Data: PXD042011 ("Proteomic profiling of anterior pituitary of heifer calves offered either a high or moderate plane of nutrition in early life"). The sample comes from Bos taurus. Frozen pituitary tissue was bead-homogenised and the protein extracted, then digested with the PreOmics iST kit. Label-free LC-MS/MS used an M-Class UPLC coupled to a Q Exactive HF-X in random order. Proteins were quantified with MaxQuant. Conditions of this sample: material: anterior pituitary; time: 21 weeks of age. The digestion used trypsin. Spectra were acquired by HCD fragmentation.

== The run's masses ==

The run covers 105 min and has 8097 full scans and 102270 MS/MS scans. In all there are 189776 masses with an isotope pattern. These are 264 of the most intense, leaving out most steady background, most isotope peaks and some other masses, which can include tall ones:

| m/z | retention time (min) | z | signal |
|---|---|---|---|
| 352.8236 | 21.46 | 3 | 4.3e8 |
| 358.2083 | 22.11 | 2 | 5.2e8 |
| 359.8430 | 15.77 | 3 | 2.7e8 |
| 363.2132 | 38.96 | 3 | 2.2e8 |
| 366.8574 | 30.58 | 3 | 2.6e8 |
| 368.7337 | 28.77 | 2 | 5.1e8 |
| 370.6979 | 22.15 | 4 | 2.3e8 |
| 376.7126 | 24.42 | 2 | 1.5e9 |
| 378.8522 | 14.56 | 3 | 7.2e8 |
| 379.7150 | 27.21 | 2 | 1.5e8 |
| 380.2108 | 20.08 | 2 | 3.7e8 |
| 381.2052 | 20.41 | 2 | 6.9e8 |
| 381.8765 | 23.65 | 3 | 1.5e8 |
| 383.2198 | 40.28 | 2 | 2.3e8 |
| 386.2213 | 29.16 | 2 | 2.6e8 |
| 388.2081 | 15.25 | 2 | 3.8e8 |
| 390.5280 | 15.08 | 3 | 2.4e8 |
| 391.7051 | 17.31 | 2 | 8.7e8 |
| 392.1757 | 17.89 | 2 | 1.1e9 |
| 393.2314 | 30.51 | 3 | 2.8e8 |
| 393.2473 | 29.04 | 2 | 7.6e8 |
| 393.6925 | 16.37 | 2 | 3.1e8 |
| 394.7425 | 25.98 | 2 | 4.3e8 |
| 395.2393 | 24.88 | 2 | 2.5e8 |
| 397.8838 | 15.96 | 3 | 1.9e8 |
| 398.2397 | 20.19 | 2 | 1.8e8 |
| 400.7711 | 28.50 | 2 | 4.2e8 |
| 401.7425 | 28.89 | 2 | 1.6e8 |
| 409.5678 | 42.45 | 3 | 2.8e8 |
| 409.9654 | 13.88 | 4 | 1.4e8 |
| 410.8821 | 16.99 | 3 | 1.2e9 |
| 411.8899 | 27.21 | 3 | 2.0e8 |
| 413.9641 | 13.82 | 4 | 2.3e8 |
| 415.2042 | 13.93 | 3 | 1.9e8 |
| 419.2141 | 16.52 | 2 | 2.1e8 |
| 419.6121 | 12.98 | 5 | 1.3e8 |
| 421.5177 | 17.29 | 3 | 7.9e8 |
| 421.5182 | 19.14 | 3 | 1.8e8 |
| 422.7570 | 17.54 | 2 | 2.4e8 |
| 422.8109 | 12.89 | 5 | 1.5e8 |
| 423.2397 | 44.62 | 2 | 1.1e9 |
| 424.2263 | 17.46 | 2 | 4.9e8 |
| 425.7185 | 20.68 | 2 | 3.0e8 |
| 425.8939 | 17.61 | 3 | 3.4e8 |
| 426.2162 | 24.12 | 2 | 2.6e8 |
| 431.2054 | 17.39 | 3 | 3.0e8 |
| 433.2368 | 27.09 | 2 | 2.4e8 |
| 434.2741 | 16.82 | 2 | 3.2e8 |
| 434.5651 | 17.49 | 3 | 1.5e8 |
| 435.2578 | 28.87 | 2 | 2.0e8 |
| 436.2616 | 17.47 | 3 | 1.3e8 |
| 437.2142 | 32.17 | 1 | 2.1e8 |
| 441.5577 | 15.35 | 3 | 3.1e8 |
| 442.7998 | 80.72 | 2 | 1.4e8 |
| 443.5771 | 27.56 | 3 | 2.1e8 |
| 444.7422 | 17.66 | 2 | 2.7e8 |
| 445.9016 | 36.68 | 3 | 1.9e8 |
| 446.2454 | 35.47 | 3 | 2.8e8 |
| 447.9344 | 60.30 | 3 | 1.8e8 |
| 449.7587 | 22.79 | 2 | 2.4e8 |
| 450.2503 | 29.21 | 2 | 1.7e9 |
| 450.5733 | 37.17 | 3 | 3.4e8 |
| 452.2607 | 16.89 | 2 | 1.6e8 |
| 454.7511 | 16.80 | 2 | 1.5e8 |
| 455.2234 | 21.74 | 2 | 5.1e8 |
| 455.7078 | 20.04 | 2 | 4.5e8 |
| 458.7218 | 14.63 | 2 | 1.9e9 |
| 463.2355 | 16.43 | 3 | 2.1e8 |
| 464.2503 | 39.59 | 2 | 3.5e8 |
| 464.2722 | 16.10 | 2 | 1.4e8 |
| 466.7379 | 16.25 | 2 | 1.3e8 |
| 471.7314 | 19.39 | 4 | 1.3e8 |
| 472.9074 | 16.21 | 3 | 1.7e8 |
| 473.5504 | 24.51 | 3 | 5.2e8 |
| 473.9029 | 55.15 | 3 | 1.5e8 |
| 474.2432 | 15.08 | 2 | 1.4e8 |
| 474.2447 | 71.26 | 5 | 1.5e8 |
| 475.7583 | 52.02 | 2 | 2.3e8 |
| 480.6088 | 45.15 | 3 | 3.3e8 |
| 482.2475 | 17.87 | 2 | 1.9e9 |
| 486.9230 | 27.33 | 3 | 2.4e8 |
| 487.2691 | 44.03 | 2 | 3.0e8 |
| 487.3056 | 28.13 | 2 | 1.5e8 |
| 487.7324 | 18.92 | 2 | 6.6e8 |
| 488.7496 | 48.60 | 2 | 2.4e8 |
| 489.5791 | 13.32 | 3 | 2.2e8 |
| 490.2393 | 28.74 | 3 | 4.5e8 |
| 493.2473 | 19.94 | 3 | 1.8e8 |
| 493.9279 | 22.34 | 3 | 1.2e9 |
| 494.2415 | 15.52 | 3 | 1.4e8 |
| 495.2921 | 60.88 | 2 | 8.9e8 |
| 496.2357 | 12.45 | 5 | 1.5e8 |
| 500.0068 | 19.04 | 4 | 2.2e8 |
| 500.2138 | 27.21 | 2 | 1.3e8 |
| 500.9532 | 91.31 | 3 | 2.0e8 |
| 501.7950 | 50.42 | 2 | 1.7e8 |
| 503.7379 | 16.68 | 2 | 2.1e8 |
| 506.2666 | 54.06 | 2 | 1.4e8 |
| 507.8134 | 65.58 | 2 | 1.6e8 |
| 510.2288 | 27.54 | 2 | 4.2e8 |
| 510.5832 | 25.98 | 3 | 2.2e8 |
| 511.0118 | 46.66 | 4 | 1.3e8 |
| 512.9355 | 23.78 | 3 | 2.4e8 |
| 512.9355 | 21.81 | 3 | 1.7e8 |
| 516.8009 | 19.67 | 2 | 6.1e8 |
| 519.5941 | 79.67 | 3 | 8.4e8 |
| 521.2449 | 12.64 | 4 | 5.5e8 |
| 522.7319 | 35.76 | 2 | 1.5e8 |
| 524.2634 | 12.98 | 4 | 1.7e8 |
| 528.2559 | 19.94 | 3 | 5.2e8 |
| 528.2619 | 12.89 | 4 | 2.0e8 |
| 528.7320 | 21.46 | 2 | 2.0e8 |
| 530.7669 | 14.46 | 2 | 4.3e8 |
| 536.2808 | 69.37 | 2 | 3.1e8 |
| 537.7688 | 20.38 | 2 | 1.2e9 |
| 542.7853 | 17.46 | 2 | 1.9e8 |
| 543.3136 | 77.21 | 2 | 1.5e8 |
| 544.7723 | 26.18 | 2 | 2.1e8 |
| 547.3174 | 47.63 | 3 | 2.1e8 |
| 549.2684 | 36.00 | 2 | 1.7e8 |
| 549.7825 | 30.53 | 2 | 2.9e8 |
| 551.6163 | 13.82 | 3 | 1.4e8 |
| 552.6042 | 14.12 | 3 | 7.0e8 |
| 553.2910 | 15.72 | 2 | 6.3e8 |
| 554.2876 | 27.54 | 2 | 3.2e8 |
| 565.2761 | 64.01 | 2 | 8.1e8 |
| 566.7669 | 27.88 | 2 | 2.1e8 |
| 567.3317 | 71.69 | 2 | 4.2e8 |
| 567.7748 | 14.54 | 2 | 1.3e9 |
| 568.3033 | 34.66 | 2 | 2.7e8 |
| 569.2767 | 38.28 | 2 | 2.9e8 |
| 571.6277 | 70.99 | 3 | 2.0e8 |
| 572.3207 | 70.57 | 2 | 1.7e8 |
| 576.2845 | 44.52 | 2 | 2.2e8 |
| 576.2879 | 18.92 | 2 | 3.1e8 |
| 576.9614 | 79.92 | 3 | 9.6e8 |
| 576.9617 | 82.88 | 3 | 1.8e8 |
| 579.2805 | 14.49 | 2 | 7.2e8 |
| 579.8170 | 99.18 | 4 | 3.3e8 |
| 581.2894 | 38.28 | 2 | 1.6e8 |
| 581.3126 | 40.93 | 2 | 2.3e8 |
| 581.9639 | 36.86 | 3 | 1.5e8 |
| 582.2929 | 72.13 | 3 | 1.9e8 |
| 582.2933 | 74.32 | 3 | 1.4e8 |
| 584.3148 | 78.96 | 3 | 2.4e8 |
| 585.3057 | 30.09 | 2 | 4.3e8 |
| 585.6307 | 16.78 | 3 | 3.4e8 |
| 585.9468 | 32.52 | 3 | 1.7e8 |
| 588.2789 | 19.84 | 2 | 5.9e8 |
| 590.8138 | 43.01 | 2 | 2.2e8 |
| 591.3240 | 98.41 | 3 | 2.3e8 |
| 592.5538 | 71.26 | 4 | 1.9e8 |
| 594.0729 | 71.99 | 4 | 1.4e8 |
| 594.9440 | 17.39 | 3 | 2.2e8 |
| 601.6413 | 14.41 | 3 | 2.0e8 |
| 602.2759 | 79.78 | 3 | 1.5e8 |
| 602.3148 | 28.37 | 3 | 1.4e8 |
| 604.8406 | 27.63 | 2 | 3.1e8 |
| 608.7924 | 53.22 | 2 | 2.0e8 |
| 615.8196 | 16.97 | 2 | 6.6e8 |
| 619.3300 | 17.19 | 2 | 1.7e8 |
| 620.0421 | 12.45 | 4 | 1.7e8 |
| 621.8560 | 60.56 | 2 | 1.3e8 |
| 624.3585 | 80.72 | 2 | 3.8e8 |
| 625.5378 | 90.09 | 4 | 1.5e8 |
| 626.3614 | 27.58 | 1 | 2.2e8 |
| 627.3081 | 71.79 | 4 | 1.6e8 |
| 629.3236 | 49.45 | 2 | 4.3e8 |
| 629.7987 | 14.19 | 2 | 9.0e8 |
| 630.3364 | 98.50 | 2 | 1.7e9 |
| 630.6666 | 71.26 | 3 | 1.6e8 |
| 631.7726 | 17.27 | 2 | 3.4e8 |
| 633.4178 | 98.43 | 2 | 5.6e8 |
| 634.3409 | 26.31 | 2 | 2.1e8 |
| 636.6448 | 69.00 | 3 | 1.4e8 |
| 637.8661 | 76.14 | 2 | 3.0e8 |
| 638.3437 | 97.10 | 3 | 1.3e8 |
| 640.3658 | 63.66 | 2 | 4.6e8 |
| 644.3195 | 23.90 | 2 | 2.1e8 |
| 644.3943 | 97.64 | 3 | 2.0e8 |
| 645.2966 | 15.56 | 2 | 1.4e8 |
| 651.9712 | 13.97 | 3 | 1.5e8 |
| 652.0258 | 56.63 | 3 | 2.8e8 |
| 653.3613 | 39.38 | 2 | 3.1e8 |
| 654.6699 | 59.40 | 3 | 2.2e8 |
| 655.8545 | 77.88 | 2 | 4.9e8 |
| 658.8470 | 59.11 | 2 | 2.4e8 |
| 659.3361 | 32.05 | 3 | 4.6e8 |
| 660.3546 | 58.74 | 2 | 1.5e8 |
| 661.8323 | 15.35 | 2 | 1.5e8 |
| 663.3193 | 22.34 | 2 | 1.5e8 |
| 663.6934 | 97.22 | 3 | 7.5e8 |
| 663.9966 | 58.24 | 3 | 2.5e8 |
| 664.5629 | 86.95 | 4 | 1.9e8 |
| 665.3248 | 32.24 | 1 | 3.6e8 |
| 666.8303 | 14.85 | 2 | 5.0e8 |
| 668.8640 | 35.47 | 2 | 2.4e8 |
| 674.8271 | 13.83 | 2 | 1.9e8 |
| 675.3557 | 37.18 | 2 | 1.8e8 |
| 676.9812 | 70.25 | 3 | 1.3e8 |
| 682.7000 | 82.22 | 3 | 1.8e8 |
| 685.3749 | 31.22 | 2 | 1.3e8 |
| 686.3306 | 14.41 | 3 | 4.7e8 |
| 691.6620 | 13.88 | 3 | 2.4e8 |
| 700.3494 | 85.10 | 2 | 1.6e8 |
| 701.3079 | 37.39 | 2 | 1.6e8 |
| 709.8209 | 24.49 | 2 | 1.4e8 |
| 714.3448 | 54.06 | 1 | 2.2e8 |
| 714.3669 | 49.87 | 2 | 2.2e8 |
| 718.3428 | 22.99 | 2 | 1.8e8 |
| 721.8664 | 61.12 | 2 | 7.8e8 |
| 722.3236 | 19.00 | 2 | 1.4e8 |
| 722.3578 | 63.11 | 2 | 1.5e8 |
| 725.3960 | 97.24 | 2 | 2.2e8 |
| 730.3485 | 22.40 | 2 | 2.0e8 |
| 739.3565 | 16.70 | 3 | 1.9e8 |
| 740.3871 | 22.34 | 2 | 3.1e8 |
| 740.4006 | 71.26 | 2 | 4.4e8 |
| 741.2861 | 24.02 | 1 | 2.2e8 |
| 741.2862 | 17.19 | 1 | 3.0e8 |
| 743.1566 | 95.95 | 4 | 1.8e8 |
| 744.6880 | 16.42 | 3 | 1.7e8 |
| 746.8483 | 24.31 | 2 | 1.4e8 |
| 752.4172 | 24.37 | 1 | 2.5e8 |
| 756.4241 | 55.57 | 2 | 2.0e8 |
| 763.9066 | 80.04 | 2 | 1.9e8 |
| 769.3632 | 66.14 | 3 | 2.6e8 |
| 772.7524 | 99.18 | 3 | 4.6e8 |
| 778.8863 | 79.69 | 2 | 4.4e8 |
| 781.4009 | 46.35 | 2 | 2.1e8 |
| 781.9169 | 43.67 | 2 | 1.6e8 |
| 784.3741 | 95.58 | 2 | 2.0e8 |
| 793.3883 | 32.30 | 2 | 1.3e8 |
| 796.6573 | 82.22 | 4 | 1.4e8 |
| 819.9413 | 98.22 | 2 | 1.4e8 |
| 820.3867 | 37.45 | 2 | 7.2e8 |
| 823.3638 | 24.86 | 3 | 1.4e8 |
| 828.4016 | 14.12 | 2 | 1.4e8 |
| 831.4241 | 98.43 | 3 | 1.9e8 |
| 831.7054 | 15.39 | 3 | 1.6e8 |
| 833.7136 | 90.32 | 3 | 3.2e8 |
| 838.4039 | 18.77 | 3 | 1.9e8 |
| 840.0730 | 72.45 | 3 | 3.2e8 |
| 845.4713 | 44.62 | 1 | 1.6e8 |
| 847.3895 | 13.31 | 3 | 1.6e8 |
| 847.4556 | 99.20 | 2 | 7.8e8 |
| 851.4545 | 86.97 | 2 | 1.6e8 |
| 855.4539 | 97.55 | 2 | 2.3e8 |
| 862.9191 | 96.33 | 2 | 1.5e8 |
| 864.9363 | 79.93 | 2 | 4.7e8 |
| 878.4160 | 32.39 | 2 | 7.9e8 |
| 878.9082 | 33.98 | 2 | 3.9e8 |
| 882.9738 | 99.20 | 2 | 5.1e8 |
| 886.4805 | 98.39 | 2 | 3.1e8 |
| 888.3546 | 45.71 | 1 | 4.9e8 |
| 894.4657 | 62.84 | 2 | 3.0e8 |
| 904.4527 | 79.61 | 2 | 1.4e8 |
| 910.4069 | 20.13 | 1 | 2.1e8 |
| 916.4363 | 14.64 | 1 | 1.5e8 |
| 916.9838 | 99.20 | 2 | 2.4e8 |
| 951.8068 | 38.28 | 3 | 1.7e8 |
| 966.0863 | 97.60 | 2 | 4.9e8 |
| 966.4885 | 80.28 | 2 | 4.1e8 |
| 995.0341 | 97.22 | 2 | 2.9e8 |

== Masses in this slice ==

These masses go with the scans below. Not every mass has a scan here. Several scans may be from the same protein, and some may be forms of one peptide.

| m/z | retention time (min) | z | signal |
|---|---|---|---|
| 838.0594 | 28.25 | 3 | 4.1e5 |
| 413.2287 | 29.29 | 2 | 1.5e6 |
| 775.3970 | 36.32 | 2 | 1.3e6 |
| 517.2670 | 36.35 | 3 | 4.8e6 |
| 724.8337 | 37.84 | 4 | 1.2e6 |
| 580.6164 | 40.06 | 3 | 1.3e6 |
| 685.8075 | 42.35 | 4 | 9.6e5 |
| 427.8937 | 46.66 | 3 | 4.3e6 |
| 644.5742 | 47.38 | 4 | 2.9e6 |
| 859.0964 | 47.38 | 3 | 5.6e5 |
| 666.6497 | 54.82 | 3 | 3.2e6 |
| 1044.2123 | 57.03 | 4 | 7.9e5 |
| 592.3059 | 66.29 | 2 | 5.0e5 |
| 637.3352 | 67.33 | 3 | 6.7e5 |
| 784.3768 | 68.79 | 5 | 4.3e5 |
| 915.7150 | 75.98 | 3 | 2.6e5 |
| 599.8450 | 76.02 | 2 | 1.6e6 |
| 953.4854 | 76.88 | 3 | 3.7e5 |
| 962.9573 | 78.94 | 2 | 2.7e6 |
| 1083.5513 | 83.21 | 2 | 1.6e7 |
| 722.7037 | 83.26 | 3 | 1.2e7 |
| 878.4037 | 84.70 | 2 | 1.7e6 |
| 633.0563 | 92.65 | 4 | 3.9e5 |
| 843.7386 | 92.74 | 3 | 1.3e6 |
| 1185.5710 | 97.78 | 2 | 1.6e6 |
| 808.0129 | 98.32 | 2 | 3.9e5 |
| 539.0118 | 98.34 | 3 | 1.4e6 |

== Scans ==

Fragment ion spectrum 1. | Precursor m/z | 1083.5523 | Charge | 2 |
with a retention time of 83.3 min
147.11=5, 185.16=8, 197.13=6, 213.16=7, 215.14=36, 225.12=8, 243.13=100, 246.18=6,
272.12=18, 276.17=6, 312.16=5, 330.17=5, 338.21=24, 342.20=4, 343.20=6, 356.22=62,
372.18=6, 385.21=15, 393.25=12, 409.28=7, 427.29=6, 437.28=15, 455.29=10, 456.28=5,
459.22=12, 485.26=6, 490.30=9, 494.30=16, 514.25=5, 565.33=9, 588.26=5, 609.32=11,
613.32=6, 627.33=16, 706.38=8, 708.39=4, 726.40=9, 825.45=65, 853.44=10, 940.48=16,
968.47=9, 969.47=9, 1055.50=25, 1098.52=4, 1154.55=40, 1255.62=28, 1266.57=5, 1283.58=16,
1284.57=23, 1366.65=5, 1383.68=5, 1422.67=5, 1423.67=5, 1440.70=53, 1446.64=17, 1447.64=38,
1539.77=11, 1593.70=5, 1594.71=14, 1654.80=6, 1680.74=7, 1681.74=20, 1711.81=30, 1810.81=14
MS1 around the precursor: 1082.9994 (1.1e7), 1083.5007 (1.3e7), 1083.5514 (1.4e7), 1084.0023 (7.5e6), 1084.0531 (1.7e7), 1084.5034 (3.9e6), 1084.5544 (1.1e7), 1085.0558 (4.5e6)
Top candidate: EILVGDVGQTVDDPYATFVK (prob. 99%)
Matched peaks: b2+ 243.13, y7+ 825.45, b3+ 356.22, y13+ 1440.70, a2+ 215.14, y16+ 1711.81, y11+ 1255.62, y9+ 1055.50, b3-H2O+ 338.21, internal VGD 272.12, y4+ 494.30, y8+ 940.48, b6+ 627.33, b4-H2O+ 437.28, internal LVGD 385.21, y3+ 393.25, y14+ 1539.77, b6-H2O+ 609.32, b4+ 455.29, b7+ 726.40, y5+ 565.33, b2-H2O+ 225.12, internal LV-CO 185.16, internal LV 213.16, y15+ 1654.80, a4+ 427.29, y2+ 246.18, y12+ 1383.68, y13-NH3+ 1423.67, y1+ 147.11, y12-NH3+ 1366.65, b7-H2O+ 708.39
Likely also present: IEIESFYEGEDFSETLTR, 2+, precursor 1083.00. Ions: y2+ 276.17, b4+ 485.26, y4+ 490.30, y6+ 706.38, y7+ 853.44, y8+ 968.47, y11+ 1283.58, y12+ 1446.64, y13+ 1593.70, y14+ 1680.74

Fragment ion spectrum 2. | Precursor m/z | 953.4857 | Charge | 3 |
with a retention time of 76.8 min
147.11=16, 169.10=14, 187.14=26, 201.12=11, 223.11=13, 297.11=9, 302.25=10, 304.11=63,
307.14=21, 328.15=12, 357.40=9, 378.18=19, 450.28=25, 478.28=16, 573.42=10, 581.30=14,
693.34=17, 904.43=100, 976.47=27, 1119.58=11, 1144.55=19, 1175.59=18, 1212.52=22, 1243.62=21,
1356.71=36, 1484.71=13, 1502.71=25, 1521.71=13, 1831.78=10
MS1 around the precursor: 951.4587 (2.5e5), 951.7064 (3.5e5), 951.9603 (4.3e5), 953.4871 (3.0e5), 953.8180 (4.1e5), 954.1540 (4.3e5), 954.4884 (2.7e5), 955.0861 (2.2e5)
Top candidate: EREYLGDLPAVLPTEGTLPATSNEASK (prob. 90%)
Matched peaks: y9+ 904.43, b12+ 1356.71, b8+ 976.47, y15+ 1502.71, b11+ 1243.62, b10+ 1144.55, y12+ 1175.59, y1+ 147.11, internal PA 169.10, y15-H2O+ 1484.71, internal PTE 328.15

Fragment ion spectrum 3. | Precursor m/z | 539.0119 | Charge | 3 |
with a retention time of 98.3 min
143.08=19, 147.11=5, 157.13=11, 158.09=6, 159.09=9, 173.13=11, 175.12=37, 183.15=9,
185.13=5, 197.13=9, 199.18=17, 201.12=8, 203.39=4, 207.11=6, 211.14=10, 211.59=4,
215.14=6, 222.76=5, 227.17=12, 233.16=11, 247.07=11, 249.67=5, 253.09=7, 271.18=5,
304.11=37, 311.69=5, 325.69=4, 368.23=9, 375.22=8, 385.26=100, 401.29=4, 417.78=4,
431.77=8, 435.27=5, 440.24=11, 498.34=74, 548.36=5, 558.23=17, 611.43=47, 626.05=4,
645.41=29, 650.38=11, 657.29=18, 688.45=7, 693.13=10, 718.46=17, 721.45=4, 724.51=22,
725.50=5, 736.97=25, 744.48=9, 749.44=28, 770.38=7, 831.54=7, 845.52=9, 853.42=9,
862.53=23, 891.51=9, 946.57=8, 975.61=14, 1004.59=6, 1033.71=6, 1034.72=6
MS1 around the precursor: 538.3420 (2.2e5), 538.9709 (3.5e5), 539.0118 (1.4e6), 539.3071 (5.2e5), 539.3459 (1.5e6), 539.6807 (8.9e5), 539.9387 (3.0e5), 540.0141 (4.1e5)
Top candidate: AAPWRPLVLLIPLR (prob. 99%)
Matched peaks: y3+ 385.26, y4+ 498.34, y5+ 611.43, y1+ 175.12, internal PWRPLV 749.44, y12++ 736.97, y6+ 724.51, b2+ 143.08, internal LL-CO 199.18, internal LL 227.17, internal PWR 440.24, internal PWRPL 650.38, internal PL 211.14, internal PL-CO 183.15, y3-NH3+ 368.23, b8+ 891.51, immonium W 159.09, y11++ 688.45, y9+ isotope 1034.72, b9+ 1004.59, y1-NH3+ 158.09, y9+ 1033.71, y2-NH3+ 271.18, y4++ 249.67
Likely also present: MDLGLLFLR, 2+, precursor 539.31. Ions: b2+ 247.07, y3+ 435.27, y4+ 548.36, y6+ 718.46, y8+ 946.57

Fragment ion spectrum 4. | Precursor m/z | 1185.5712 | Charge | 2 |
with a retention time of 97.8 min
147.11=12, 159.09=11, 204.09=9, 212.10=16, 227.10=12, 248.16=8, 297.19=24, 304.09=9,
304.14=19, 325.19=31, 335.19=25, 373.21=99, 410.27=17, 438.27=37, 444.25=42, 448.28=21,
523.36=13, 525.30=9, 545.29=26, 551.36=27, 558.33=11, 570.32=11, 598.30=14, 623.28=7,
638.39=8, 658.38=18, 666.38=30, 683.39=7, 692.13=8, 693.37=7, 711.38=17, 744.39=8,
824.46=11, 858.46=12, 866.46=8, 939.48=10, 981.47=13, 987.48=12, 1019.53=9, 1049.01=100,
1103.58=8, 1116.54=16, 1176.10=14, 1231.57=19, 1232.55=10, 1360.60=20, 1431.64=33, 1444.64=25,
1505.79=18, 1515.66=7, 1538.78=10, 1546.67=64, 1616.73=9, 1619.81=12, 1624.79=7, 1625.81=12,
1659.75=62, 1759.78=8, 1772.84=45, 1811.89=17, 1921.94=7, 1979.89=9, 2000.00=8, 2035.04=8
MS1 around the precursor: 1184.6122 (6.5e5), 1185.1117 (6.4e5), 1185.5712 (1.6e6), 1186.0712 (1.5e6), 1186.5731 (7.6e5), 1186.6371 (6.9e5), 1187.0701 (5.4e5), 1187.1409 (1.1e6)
Top candidate: WSPGGLLLDAEDEEAELTAPEK (prob. 75%)
Matched peaks: y20++ 1049.01, y3+ 373.21, y14+ 1546.67, y15+ 1659.75, y16+ 1772.84, y4+ 444.25, internal PGGLL 438.27, y13+ 1431.64, internal PGGL 325.19, internal PGGLLL 551.36, y5+ 545.29, y12+ 1360.60, y11+ 1231.57, y6+ 658.38, b7+ 711.38, y10+ 1116.54, internal PGG 212.10, b6+ 598.30, internal PE 227.10, y1+ 147.11, y8+ 858.46, immonium W 159.09, b8+ 824.46, b9+ 939.48, b7-H2O+ 693.37

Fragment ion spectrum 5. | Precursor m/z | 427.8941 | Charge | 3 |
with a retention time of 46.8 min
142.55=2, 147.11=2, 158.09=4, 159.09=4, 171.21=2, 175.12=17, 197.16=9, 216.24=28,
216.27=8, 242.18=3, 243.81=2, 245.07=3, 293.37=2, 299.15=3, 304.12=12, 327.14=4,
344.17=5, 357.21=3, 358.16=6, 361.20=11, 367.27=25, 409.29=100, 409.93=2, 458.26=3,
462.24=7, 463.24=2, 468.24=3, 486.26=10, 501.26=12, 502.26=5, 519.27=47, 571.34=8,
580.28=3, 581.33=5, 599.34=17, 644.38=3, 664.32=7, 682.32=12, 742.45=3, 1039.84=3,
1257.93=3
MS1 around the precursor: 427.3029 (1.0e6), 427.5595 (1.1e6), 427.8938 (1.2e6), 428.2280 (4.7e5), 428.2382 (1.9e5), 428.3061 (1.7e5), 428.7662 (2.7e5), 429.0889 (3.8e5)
Top candidate: KLDELYGTWR isolated at M+1 (prob. 90%)
Matched peaks: y4+ 519.27, b5+ 599.34, y1+ 175.12, y5+ 682.32, y4-H2O+ 501.26, y2+ 361.20, b4+ 486.26, a5+ 571.34, y5-H2O+ 664.32, y3+ 462.24, internal LDE 358.16, y2-NH3+ 344.17, b5-H2O+ 581.33, immonium W 159.09, y1-NH3+ 158.09, b2+ 242.18, b4-H2O+ 468.24, b3+ 357.21, internal DE 245.07, a4+ 458.26

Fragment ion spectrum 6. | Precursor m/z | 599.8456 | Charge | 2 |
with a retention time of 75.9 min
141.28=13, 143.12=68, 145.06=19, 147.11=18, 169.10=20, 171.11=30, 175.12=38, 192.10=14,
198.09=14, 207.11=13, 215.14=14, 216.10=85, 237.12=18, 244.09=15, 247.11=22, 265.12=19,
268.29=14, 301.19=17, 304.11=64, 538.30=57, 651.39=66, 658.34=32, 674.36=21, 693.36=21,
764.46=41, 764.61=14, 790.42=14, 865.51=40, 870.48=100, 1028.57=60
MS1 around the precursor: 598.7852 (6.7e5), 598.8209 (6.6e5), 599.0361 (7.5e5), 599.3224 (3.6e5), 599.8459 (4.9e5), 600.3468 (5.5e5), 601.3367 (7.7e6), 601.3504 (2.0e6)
Top candidate: AVYTLISLYR (prob. 99%)
Matched peaks: a2+ 143.12, y5+ 651.39, y8+ 1028.57, y4+ 538.30, y6+ 764.46, y7+ 865.51, y1+ 175.12, b2+ 171.11, internal YT-H2O 247.11, internal YT 265.12, internal YT-CO 237.12, internal TL 215.14

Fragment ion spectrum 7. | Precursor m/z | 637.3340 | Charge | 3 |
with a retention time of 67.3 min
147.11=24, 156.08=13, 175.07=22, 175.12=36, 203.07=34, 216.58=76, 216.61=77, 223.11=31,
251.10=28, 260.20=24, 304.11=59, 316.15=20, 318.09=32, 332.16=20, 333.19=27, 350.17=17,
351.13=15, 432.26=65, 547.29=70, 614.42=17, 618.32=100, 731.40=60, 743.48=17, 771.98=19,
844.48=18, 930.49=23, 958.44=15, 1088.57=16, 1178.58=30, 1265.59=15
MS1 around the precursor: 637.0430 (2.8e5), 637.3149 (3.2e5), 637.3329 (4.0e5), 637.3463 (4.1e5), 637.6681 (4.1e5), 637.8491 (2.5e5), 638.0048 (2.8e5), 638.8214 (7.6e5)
Top candidate: YSVLTEKDEILADVASR isolated at M+1 (prob. 99%)
Matched peaks: y6+ 618.32, y5+ 547.29, y4+ 432.26, y7+ 731.40, y1+ 175.12, a2+ 223.11, b10+ 1178.58, b2+ 251.10, y3+ 333.19, b3-H2O+ 332.16, y8+ 844.48, b3+ 350.17, y10+ 1088.57

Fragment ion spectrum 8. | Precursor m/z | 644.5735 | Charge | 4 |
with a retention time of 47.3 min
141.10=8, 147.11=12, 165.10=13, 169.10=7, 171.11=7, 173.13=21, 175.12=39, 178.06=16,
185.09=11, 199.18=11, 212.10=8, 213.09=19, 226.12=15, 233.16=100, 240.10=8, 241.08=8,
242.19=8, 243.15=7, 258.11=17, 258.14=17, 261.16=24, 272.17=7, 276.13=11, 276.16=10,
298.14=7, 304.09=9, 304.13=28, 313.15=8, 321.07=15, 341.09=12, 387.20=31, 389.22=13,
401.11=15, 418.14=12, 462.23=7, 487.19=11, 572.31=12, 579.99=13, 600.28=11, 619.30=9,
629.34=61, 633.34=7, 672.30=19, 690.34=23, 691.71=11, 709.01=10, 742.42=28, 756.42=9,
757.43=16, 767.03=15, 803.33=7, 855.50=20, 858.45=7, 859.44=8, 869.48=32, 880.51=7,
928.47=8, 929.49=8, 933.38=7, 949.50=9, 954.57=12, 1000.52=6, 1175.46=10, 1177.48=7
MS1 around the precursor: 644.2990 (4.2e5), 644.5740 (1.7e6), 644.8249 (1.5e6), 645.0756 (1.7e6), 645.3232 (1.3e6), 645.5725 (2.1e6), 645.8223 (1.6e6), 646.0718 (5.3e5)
Top candidate: LFQEC[Carbamidomethyl]C[Carbamidomethyl]PQSTDRVVLIGGKPDR (prob. 99%)
Matched peaks: a2+ 233.16, y6+ 629.34, y1+ 175.12, y16++ 869.48, y3+ 387.20, y7+ 742.42, b2+ 261.16, y8+ 855.50, internal PD 213.09, internal QE 258.11, internal PQ 226.12, internal C[Carbamidomethyl]C[Carbamidomethyl] 321.07, b3+ 389.22, y16+++ 579.99, y9+ 954.57, internal QEC[Carbamidomethyl] 418.14, y5+ 572.31, internal PD-CO 185.09, y17++ 949.50, internal QE-H2O 240.10, internal PQS 313.15, internal IG 171.11, y17+++ 633.34, b2-H2O+ 243.15

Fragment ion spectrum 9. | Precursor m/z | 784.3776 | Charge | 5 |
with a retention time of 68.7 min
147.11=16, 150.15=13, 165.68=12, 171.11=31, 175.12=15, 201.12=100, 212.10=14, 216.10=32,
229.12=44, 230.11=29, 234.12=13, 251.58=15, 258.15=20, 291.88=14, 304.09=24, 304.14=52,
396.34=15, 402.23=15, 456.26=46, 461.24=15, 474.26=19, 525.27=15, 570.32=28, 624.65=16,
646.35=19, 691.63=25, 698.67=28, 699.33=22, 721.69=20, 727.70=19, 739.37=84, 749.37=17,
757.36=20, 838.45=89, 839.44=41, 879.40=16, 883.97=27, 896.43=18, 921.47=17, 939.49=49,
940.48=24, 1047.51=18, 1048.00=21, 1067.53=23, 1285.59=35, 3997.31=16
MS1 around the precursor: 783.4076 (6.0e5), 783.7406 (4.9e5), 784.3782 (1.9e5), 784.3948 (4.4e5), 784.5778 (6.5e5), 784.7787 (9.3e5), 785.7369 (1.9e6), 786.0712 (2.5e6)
Top candidate: DLARPGEVTQSQAFDFEFTHVEKPYESYTGQNVK (prob. 90%)
Matched peaks: a2+ 201.12, b8+ 838.45, b7+ 739.37, b9+ 939.49, b4+ 456.26, b2+ 229.12, y11+ 1285.59, internal QS 216.10, internal TQ 230.11, y16++ 940.48, b10+ 1067.53, internal EK 258.15, y6+ 646.35, y8+ 896.43, b9-H2O+ 921.47, y1+ 147.11, b10-H2O++ 525.27, b9-H2O++ 461.24, internal TQ-H2O 212.10

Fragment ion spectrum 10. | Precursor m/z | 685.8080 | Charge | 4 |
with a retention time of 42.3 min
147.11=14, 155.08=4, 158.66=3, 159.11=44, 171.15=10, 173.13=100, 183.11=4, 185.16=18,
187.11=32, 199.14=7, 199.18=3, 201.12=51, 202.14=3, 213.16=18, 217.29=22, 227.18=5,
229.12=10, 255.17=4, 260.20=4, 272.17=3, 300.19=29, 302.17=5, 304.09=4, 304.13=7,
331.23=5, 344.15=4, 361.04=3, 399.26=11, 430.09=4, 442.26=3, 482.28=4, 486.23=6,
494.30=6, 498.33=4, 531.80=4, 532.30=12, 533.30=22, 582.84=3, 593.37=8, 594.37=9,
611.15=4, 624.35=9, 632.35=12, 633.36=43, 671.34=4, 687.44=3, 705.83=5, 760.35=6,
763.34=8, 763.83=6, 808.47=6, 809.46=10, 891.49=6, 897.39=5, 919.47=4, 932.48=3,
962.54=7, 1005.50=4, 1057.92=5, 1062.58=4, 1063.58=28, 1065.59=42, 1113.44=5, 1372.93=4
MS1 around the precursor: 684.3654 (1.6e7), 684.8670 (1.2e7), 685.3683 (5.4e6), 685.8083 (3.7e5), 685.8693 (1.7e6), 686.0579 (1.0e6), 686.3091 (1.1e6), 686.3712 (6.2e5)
Top candidate: SVIVVEDDNDEDGDDLLHHHHVSGS (prob. 90%)
Matched peaks: a2+ 159.11, b2+ 187.11, b3+ 300.19, b4+ 399.26, y14++ 763.34, y7+ 760.35, y5+ 486.23, y13++ 705.83, y8+ 897.39, y20-NH3++ 1113.44, internal VED 344.15, b5+ 498.33

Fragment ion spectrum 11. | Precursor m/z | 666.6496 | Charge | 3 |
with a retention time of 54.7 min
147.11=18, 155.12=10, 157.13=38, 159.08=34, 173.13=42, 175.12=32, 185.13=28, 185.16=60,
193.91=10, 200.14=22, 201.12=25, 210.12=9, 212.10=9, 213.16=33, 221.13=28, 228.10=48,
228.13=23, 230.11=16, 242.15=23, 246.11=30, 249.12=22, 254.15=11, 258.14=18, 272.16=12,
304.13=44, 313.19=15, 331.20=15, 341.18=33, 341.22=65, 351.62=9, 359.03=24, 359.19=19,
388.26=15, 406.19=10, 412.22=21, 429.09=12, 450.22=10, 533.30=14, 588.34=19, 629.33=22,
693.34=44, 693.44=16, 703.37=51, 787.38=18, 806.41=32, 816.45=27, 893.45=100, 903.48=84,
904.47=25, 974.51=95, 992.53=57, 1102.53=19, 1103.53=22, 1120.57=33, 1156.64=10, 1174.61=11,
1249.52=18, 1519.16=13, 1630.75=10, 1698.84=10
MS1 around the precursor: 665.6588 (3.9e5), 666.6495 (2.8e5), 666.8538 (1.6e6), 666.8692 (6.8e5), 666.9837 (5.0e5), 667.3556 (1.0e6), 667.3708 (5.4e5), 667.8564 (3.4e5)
Top candidate: no reliable match
A peptide near this m/z would explain some peaks: LVQVSIC[Carbamidomethyl]SSLAR, 2+, precursor 666.87. Ions: y1+ 175.12, b2+ 213.16, b3+ 341.22, y5+ 533.30, y6+ 693.34, y7+ 806.41, y8+ 893.45, y10+ 1120.57

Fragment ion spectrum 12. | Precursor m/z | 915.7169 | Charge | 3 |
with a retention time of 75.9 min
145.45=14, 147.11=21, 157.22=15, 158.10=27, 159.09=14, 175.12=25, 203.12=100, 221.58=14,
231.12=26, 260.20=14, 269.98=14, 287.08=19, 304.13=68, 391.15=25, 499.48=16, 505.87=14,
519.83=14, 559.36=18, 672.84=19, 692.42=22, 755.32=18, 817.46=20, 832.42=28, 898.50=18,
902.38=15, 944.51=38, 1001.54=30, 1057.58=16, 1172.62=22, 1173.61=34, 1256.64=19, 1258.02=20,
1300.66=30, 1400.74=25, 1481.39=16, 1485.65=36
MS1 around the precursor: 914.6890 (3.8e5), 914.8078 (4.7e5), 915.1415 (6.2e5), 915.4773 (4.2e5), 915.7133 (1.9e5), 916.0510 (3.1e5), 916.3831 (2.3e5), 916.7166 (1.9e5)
Top candidate: MVC[Carbamidomethyl]GSAWSEDHPVC[Carbamidomethyl]NLFTC[Carbamidomethyl]GFDR (prob. 90%)
Matched peaks: a2+ 203.12, y12+ 1485.65, b2+ 231.12, b3+ 391.15, y1+ 175.12, y21++ 1258.02, y6+ 755.32, y7+ 902.38, immonium W 159.09

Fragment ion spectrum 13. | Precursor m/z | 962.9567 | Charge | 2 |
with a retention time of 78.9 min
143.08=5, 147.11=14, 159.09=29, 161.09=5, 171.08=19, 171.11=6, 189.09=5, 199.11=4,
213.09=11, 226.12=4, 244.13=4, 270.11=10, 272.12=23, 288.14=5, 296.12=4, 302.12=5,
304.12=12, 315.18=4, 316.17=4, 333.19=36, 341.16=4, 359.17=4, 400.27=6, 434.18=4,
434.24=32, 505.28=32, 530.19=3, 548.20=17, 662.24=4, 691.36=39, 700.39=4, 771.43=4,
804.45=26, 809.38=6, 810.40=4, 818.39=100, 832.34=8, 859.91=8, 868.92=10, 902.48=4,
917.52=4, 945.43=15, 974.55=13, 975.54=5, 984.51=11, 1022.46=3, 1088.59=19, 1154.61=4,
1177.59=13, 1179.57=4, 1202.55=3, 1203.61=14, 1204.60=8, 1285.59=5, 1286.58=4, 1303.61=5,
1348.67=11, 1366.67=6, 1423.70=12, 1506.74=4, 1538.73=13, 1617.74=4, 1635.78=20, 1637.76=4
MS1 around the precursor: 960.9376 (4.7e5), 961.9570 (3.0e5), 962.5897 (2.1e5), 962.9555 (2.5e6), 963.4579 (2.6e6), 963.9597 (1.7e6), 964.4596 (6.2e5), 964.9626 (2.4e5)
Top candidate: TSTPN[Deamidated]GYDNGIIWATWK (prob. 99%)
Matched peaks: y14++ 818.39, y5+ 691.36, y2+ 333.19, y3+ 434.24, y4+ 505.28, immonium W 159.09, y6+ 804.45, b3-H2O+ 272.12, y14+ 1635.78, b2-H2O+ 171.08, y9+ 1088.59, internal PN[Deamidated]GYD 548.20, y1+ 147.11, y10+ 1203.61, y8+ 974.55, y13+ 1538.73, y12+ 1423.70, y11-H2O+ 1348.67, internal PN[Deamidated] 213.09, internal PN[Deamidated]G 270.11, y15++ 868.92, y15-H2O++ 859.91, internal GI 171.11, y14-H2O++ 809.38, y11+ 1366.67, b2+ 189.09, a2+ 161.09, internal TW 288.14, y2-NH3+ 316.17, internal TP 199.11, y7+ 917.52, y2-H2O+ 315.18, internal PN[Deamidated]GYDN 662.24, internal WAT-H2O 341.16, internal WAT 359.17

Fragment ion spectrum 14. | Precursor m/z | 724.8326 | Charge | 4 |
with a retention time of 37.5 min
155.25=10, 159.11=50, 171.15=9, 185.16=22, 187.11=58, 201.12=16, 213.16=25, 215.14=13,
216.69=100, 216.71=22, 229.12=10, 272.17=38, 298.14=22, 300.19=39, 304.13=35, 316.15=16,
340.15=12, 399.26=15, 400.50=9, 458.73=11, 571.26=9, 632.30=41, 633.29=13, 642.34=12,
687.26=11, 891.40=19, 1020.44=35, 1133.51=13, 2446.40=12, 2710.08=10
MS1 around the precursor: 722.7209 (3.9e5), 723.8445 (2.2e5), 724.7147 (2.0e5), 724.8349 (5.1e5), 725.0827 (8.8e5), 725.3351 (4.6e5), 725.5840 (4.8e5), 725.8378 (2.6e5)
Compared with scan 10, this peptide measures about 156.10 Da heavier. The peaks in common include scan 10's b2+, b3+ and b4+. Shifted by that mass: scan 10's y5+ to 642.34 (y6+ here).
Top candidate: SVIVVEDDNDEDGDDLLHHHHVSGSR (prob. 60%)
Matched peaks: b2+ 187.11, a2+ 159.11, b3+ 300.19, y18++ 1020.44, b4+ 399.26, y6+ 642.34, y8++ 458.73

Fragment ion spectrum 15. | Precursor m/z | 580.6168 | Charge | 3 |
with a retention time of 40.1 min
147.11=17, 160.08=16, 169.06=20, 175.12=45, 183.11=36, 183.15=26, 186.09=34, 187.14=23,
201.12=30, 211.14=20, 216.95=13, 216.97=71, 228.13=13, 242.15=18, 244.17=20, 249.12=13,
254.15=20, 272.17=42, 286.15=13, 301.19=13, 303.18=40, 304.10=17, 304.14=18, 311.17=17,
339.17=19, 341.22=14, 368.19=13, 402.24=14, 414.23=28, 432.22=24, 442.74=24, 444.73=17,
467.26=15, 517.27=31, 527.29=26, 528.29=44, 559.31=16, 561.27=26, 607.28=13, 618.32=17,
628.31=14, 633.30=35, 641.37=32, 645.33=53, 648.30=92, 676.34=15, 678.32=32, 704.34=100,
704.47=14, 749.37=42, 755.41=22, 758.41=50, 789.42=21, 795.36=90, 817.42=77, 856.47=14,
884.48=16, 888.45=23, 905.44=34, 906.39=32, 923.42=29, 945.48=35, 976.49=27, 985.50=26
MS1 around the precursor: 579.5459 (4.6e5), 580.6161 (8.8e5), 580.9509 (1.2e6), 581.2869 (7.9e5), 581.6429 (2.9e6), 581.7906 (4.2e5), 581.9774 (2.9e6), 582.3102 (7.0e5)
Top candidate: AFREEAIQFSEEQR (prob. 99%)
Matched peaks: b6+ 704.34, y5+ 648.30, y6+ 795.36, b7+ 817.42, y1+ 175.12, y2+ 303.18, b5+ 633.30, b8+ 945.48, y7-NH3+ 906.39, y7+ 923.42, y4+ 561.27, y3+ 432.22, a7+ 789.42, a6+ 676.34, y2-NH3+ 286.15

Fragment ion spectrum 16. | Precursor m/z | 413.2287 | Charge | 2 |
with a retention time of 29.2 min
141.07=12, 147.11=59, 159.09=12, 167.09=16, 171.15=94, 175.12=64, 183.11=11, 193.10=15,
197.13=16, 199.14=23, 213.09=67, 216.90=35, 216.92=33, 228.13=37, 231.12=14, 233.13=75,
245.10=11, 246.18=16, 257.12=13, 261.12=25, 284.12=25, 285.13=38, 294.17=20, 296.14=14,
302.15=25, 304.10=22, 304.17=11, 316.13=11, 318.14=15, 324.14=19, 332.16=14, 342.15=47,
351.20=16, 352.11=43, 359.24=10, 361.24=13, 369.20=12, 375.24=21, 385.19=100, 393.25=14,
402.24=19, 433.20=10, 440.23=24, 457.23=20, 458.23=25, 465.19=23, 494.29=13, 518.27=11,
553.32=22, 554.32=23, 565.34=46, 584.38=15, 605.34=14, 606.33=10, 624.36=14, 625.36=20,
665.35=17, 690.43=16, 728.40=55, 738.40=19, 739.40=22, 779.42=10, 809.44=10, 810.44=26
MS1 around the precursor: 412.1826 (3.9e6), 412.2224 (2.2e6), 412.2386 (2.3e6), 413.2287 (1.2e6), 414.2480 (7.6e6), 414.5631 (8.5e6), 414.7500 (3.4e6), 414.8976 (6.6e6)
Against scan 1, this peptide measures about 1340.65 Da lighter. The peaks in common include scan 1's y1+, y2+, y3+, y4+ and y5+.
Top candidate: PYATFVK (prob. 99%)
Matched peaks: a2+ 233.13, y1+ 147.11, y6+ 728.40, y5+ 565.34, b2+ 261.12, y3-H2O+ 375.24, y2+ 246.18, y3+ 393.25, b3+ 332.16, y4+ 494.29, a3+ 304.17

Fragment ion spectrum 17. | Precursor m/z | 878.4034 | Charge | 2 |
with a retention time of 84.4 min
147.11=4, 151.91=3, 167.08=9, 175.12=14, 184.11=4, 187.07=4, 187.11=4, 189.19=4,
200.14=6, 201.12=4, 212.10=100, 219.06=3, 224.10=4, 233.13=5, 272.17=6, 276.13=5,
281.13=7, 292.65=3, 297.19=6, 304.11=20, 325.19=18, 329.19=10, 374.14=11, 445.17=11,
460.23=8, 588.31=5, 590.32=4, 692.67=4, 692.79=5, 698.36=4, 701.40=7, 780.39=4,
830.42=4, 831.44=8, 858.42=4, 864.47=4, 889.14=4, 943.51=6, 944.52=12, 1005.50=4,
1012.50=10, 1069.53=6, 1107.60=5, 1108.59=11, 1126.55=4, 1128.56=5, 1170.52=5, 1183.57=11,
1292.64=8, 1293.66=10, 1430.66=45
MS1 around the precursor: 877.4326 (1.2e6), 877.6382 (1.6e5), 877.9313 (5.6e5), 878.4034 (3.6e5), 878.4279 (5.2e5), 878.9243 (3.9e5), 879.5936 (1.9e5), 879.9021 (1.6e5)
Top candidate: no reliable match

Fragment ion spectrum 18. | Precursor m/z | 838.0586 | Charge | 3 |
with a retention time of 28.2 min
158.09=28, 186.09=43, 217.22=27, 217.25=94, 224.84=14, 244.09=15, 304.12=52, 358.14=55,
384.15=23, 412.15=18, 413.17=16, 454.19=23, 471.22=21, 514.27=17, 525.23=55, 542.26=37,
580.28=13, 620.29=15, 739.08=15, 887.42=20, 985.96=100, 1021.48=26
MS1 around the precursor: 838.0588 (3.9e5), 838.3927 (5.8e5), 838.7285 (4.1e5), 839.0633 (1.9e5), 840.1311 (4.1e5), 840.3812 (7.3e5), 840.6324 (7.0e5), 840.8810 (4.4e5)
Top candidate: NAGDLAPAGGAASAPREEAADAESGTR (prob. 60%)
Matched peaks: y21++ 985.96, b6-NH3+ 525.23, b4+ 358.14, b2+ 186.09, b6+ 542.26, a2+ 158.09, y22++ 1021.48, b5-NH3+ 454.19, b5+ 471.22, y6+ 620.29, internal AGD 244.09

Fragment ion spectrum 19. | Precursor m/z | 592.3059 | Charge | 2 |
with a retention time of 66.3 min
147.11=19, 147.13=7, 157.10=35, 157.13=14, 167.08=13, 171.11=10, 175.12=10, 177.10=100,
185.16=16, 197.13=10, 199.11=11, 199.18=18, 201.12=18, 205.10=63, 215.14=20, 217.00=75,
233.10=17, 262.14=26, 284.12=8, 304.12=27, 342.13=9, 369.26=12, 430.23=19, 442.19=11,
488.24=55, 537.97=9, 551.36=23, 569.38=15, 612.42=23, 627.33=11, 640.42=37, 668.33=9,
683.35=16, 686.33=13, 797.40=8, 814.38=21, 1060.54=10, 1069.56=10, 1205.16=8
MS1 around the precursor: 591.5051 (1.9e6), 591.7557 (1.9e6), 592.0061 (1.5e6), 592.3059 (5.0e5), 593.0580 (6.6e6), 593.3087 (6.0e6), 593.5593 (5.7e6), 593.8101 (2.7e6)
Top candidate: no reliable match

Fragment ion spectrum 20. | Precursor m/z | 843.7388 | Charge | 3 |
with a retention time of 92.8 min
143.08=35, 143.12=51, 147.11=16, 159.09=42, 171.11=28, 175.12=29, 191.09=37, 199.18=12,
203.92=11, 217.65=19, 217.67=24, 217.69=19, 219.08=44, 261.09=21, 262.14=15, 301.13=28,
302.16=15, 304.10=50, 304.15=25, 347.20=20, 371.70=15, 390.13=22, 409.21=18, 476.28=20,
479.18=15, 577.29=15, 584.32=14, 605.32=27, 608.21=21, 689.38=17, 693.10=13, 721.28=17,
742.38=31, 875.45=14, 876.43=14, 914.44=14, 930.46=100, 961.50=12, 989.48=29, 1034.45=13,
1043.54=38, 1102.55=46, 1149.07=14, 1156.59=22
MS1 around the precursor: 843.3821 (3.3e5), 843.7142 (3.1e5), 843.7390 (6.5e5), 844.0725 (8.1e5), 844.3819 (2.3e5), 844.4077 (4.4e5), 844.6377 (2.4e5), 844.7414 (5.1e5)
Top candidate: SMMEEIMKYETLISTHESTIR (prob. 90%)
Matched peaks: y8+ 930.46, b2+ 219.08, y9+ 1043.54, a2+ 191.09, y6+ 742.38, y1+ 175.12, y5+ 605.32, internal MEE 390.13, b5+ 608.21, y4+ 476.28, b6+ 721.28, y6++ 371.70, y16++ 961.50

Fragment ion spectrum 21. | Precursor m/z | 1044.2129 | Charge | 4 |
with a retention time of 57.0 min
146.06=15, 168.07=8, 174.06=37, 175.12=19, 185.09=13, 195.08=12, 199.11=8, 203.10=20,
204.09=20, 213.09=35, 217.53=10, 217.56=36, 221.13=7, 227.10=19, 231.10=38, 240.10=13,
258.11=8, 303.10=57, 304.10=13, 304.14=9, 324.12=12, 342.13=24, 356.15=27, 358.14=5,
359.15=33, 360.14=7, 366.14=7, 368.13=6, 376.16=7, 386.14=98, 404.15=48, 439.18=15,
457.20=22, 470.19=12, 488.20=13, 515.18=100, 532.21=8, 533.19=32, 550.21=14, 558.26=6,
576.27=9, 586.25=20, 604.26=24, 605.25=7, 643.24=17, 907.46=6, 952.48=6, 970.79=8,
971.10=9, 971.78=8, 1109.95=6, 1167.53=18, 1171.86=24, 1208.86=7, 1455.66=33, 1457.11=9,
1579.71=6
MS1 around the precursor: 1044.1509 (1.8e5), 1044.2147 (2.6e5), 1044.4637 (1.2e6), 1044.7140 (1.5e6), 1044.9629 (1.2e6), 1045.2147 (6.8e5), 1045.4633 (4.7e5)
Top candidate: [Acetyl]-METEQPEETFPNTETNGEFGKRPAEDMEEEQAFKR (prob. 90%)
Matched peaks: b4-H2O+ 515.18, b3-H2O+ 386.14, b2+ 303.10, b3+ 404.15, internal ET 231.10, b1+ 174.06, internal ET-H2O 213.09, internal TEQ 359.15, y25++ 1455.66, b4+ 533.19, internal PEE 356.15, y30+++ 1171.86, internal ETE-H2O 342.13, internal PEETF 604.26, internal ET-CO 203.10, y1+ 175.12, internal PE 227.10, y9+ 1167.53, b5-H2O+ 643.24, a1+ 146.06, internal EQ-H2O 240.10, internal ETEQ 488.20, y25+++ 970.79, internal PE-CO 199.11, internal EQ 258.11, a3+ 376.16, internal ETE 360.14, y13+ 1579.71, y7+ 907.46

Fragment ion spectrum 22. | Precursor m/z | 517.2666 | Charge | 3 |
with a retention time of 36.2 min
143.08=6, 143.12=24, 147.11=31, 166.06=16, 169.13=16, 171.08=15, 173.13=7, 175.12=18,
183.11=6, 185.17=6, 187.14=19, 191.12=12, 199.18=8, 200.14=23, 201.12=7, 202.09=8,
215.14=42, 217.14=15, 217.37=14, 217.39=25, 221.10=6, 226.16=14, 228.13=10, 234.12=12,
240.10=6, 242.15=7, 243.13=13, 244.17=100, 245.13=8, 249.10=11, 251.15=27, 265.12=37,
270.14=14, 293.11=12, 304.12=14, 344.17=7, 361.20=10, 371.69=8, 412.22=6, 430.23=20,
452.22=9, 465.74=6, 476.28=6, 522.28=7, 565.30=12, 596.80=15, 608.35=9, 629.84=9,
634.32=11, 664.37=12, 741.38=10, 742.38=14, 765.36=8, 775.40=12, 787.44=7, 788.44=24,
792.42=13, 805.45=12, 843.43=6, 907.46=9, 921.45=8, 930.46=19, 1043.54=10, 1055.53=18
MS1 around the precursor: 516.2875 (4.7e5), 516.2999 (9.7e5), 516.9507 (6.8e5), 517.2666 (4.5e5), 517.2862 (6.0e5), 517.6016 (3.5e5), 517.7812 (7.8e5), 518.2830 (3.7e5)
Against scan 20, the neutral mass is about 979.42 Da lighter. Shared peaks include scan 20's y1+, y4+, y6+, y6++, y8+ and y9+.
Top candidate: YETLISTHESTIR (prob. 99%)
Matched peaks: a2+ 265.12, y8+ 930.46, y1+ 175.12, y6+ 742.38, parent++ 775.40, b2+ 293.11, y9+ 1043.54, y6++ 371.69, y9++ 522.28, y4+ 476.28, y7+ 843.43, y8++ 465.74
Likely also present: LEQVLSSMK, 2+, precursor 517.78. Ions: y1+ 147.11, b2+ 243.13, y4+ 452.22, y5+ 565.30, y6+ 664.37, y7+ 792.42

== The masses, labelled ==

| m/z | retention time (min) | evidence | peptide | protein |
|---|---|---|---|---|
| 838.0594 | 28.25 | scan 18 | NAGDLAPAGGAASAPREEAADAESGTR (uncertain) | CDKN2AIP, if the peptide is right |
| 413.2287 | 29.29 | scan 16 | PYATFVK | CFL1 |
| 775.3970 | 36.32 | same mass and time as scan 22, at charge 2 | YETLISTHESTIR | FGG |
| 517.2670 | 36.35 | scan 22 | YETLISTHESTIR | FGG |
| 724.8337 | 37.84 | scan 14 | SVIVVEDDNDEDGDDLLHHHHVSGSR (uncertain) | a variant or close relative of LMNA, if the peptide is right |
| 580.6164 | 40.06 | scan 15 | AFREEAIQFSEEQR | XRCC5 |
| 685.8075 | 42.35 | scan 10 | SVIVVEDDNDEDGDDLLHHHHVSGS | a variant or close relative of LMNA |
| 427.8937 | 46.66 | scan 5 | KLDELYGTWR isolated at M+1 | RPL4 |
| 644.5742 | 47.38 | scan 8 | LFQEC[Carbamidomethyl]C[Carbamidomethyl]PQSTDRVVLIGGKPDR | HNRNPK |
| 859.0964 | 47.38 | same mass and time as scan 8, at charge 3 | LFQEC[Carbamidomethyl]C[Carbamidomethyl]PQSTDRVVLIGGKPDR | HNRNPK |
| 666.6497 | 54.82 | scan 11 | no label | - |
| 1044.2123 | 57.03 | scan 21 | [Acetyl]-METEQPEETFPNTETNGEFGKRPAEDMEEEQAFKR | HNRNPK |
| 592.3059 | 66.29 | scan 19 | no label | - |
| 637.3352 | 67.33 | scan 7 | YSVLTEKDEILADVASR isolated at M+1 | ATG4B |
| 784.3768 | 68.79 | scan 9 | DLARPGEVTQSQAFDFEFTHVEKPYESYTGQNVK | VPS26B |
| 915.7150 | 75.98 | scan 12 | MVC[Carbamidomethyl]GSAWSEDHPVC[Carbamidomethyl]NLFTC[Carbamidomethyl]GFDR | WDR37 |
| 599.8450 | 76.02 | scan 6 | AVYTLISLYR | DIABLO |
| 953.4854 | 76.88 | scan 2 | EREYLGDLPAVLPTEGTLPATSNEASK | RTN4 |
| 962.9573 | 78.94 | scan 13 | TSTPN[Deamidated]GYDNGIIWATWK | FGG |
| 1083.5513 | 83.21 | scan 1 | EILVGDVGQTVDDPYATFVK | CFL1 |
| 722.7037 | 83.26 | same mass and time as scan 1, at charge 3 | EILVGDVGQTVDDPYATFVK | CFL1 |
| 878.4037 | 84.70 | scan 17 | no label | - |
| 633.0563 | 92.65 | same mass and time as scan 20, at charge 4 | SMMEEIMKYETLISTHESTIR | FGG |
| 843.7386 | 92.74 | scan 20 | SMMEEIMKYETLISTHESTIR | FGG |
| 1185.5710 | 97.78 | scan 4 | WSPGGLLLDAEDEEAELTAPEK (uncertain) | - |
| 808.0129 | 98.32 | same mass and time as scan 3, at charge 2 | AAPWRPLVLLIPLR | ATG4B |
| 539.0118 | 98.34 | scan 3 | AAPWRPLVLLIPLR | ATG4B |

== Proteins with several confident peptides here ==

- Scans 1 and 16: 2 peptides of Cofilin-1 (CFL1, Q5E9F7). These scans cover residues 54-73 of its 166 residues.
- Scans 3 and 7: 2 peptides of Cysteine protease ATG4B (ATG4B, Q6PZ03). These scans cover residues 33-49 and 216-229 of its 393 residues.
- Scans 8 and 21: 2 peptides of Heterogeneous nuclear ribonucleoprotein K (HNRNPK, Q3T0D0). These scans cover residues 1-35 and 180-201 of its 464 residues.
- Scans 13, 20 and 22: 3 peptides of Fibrinogen gamma-B chain (FGG, P12799). These scans cover residues 112-132 and 382-398 of its 444 residues.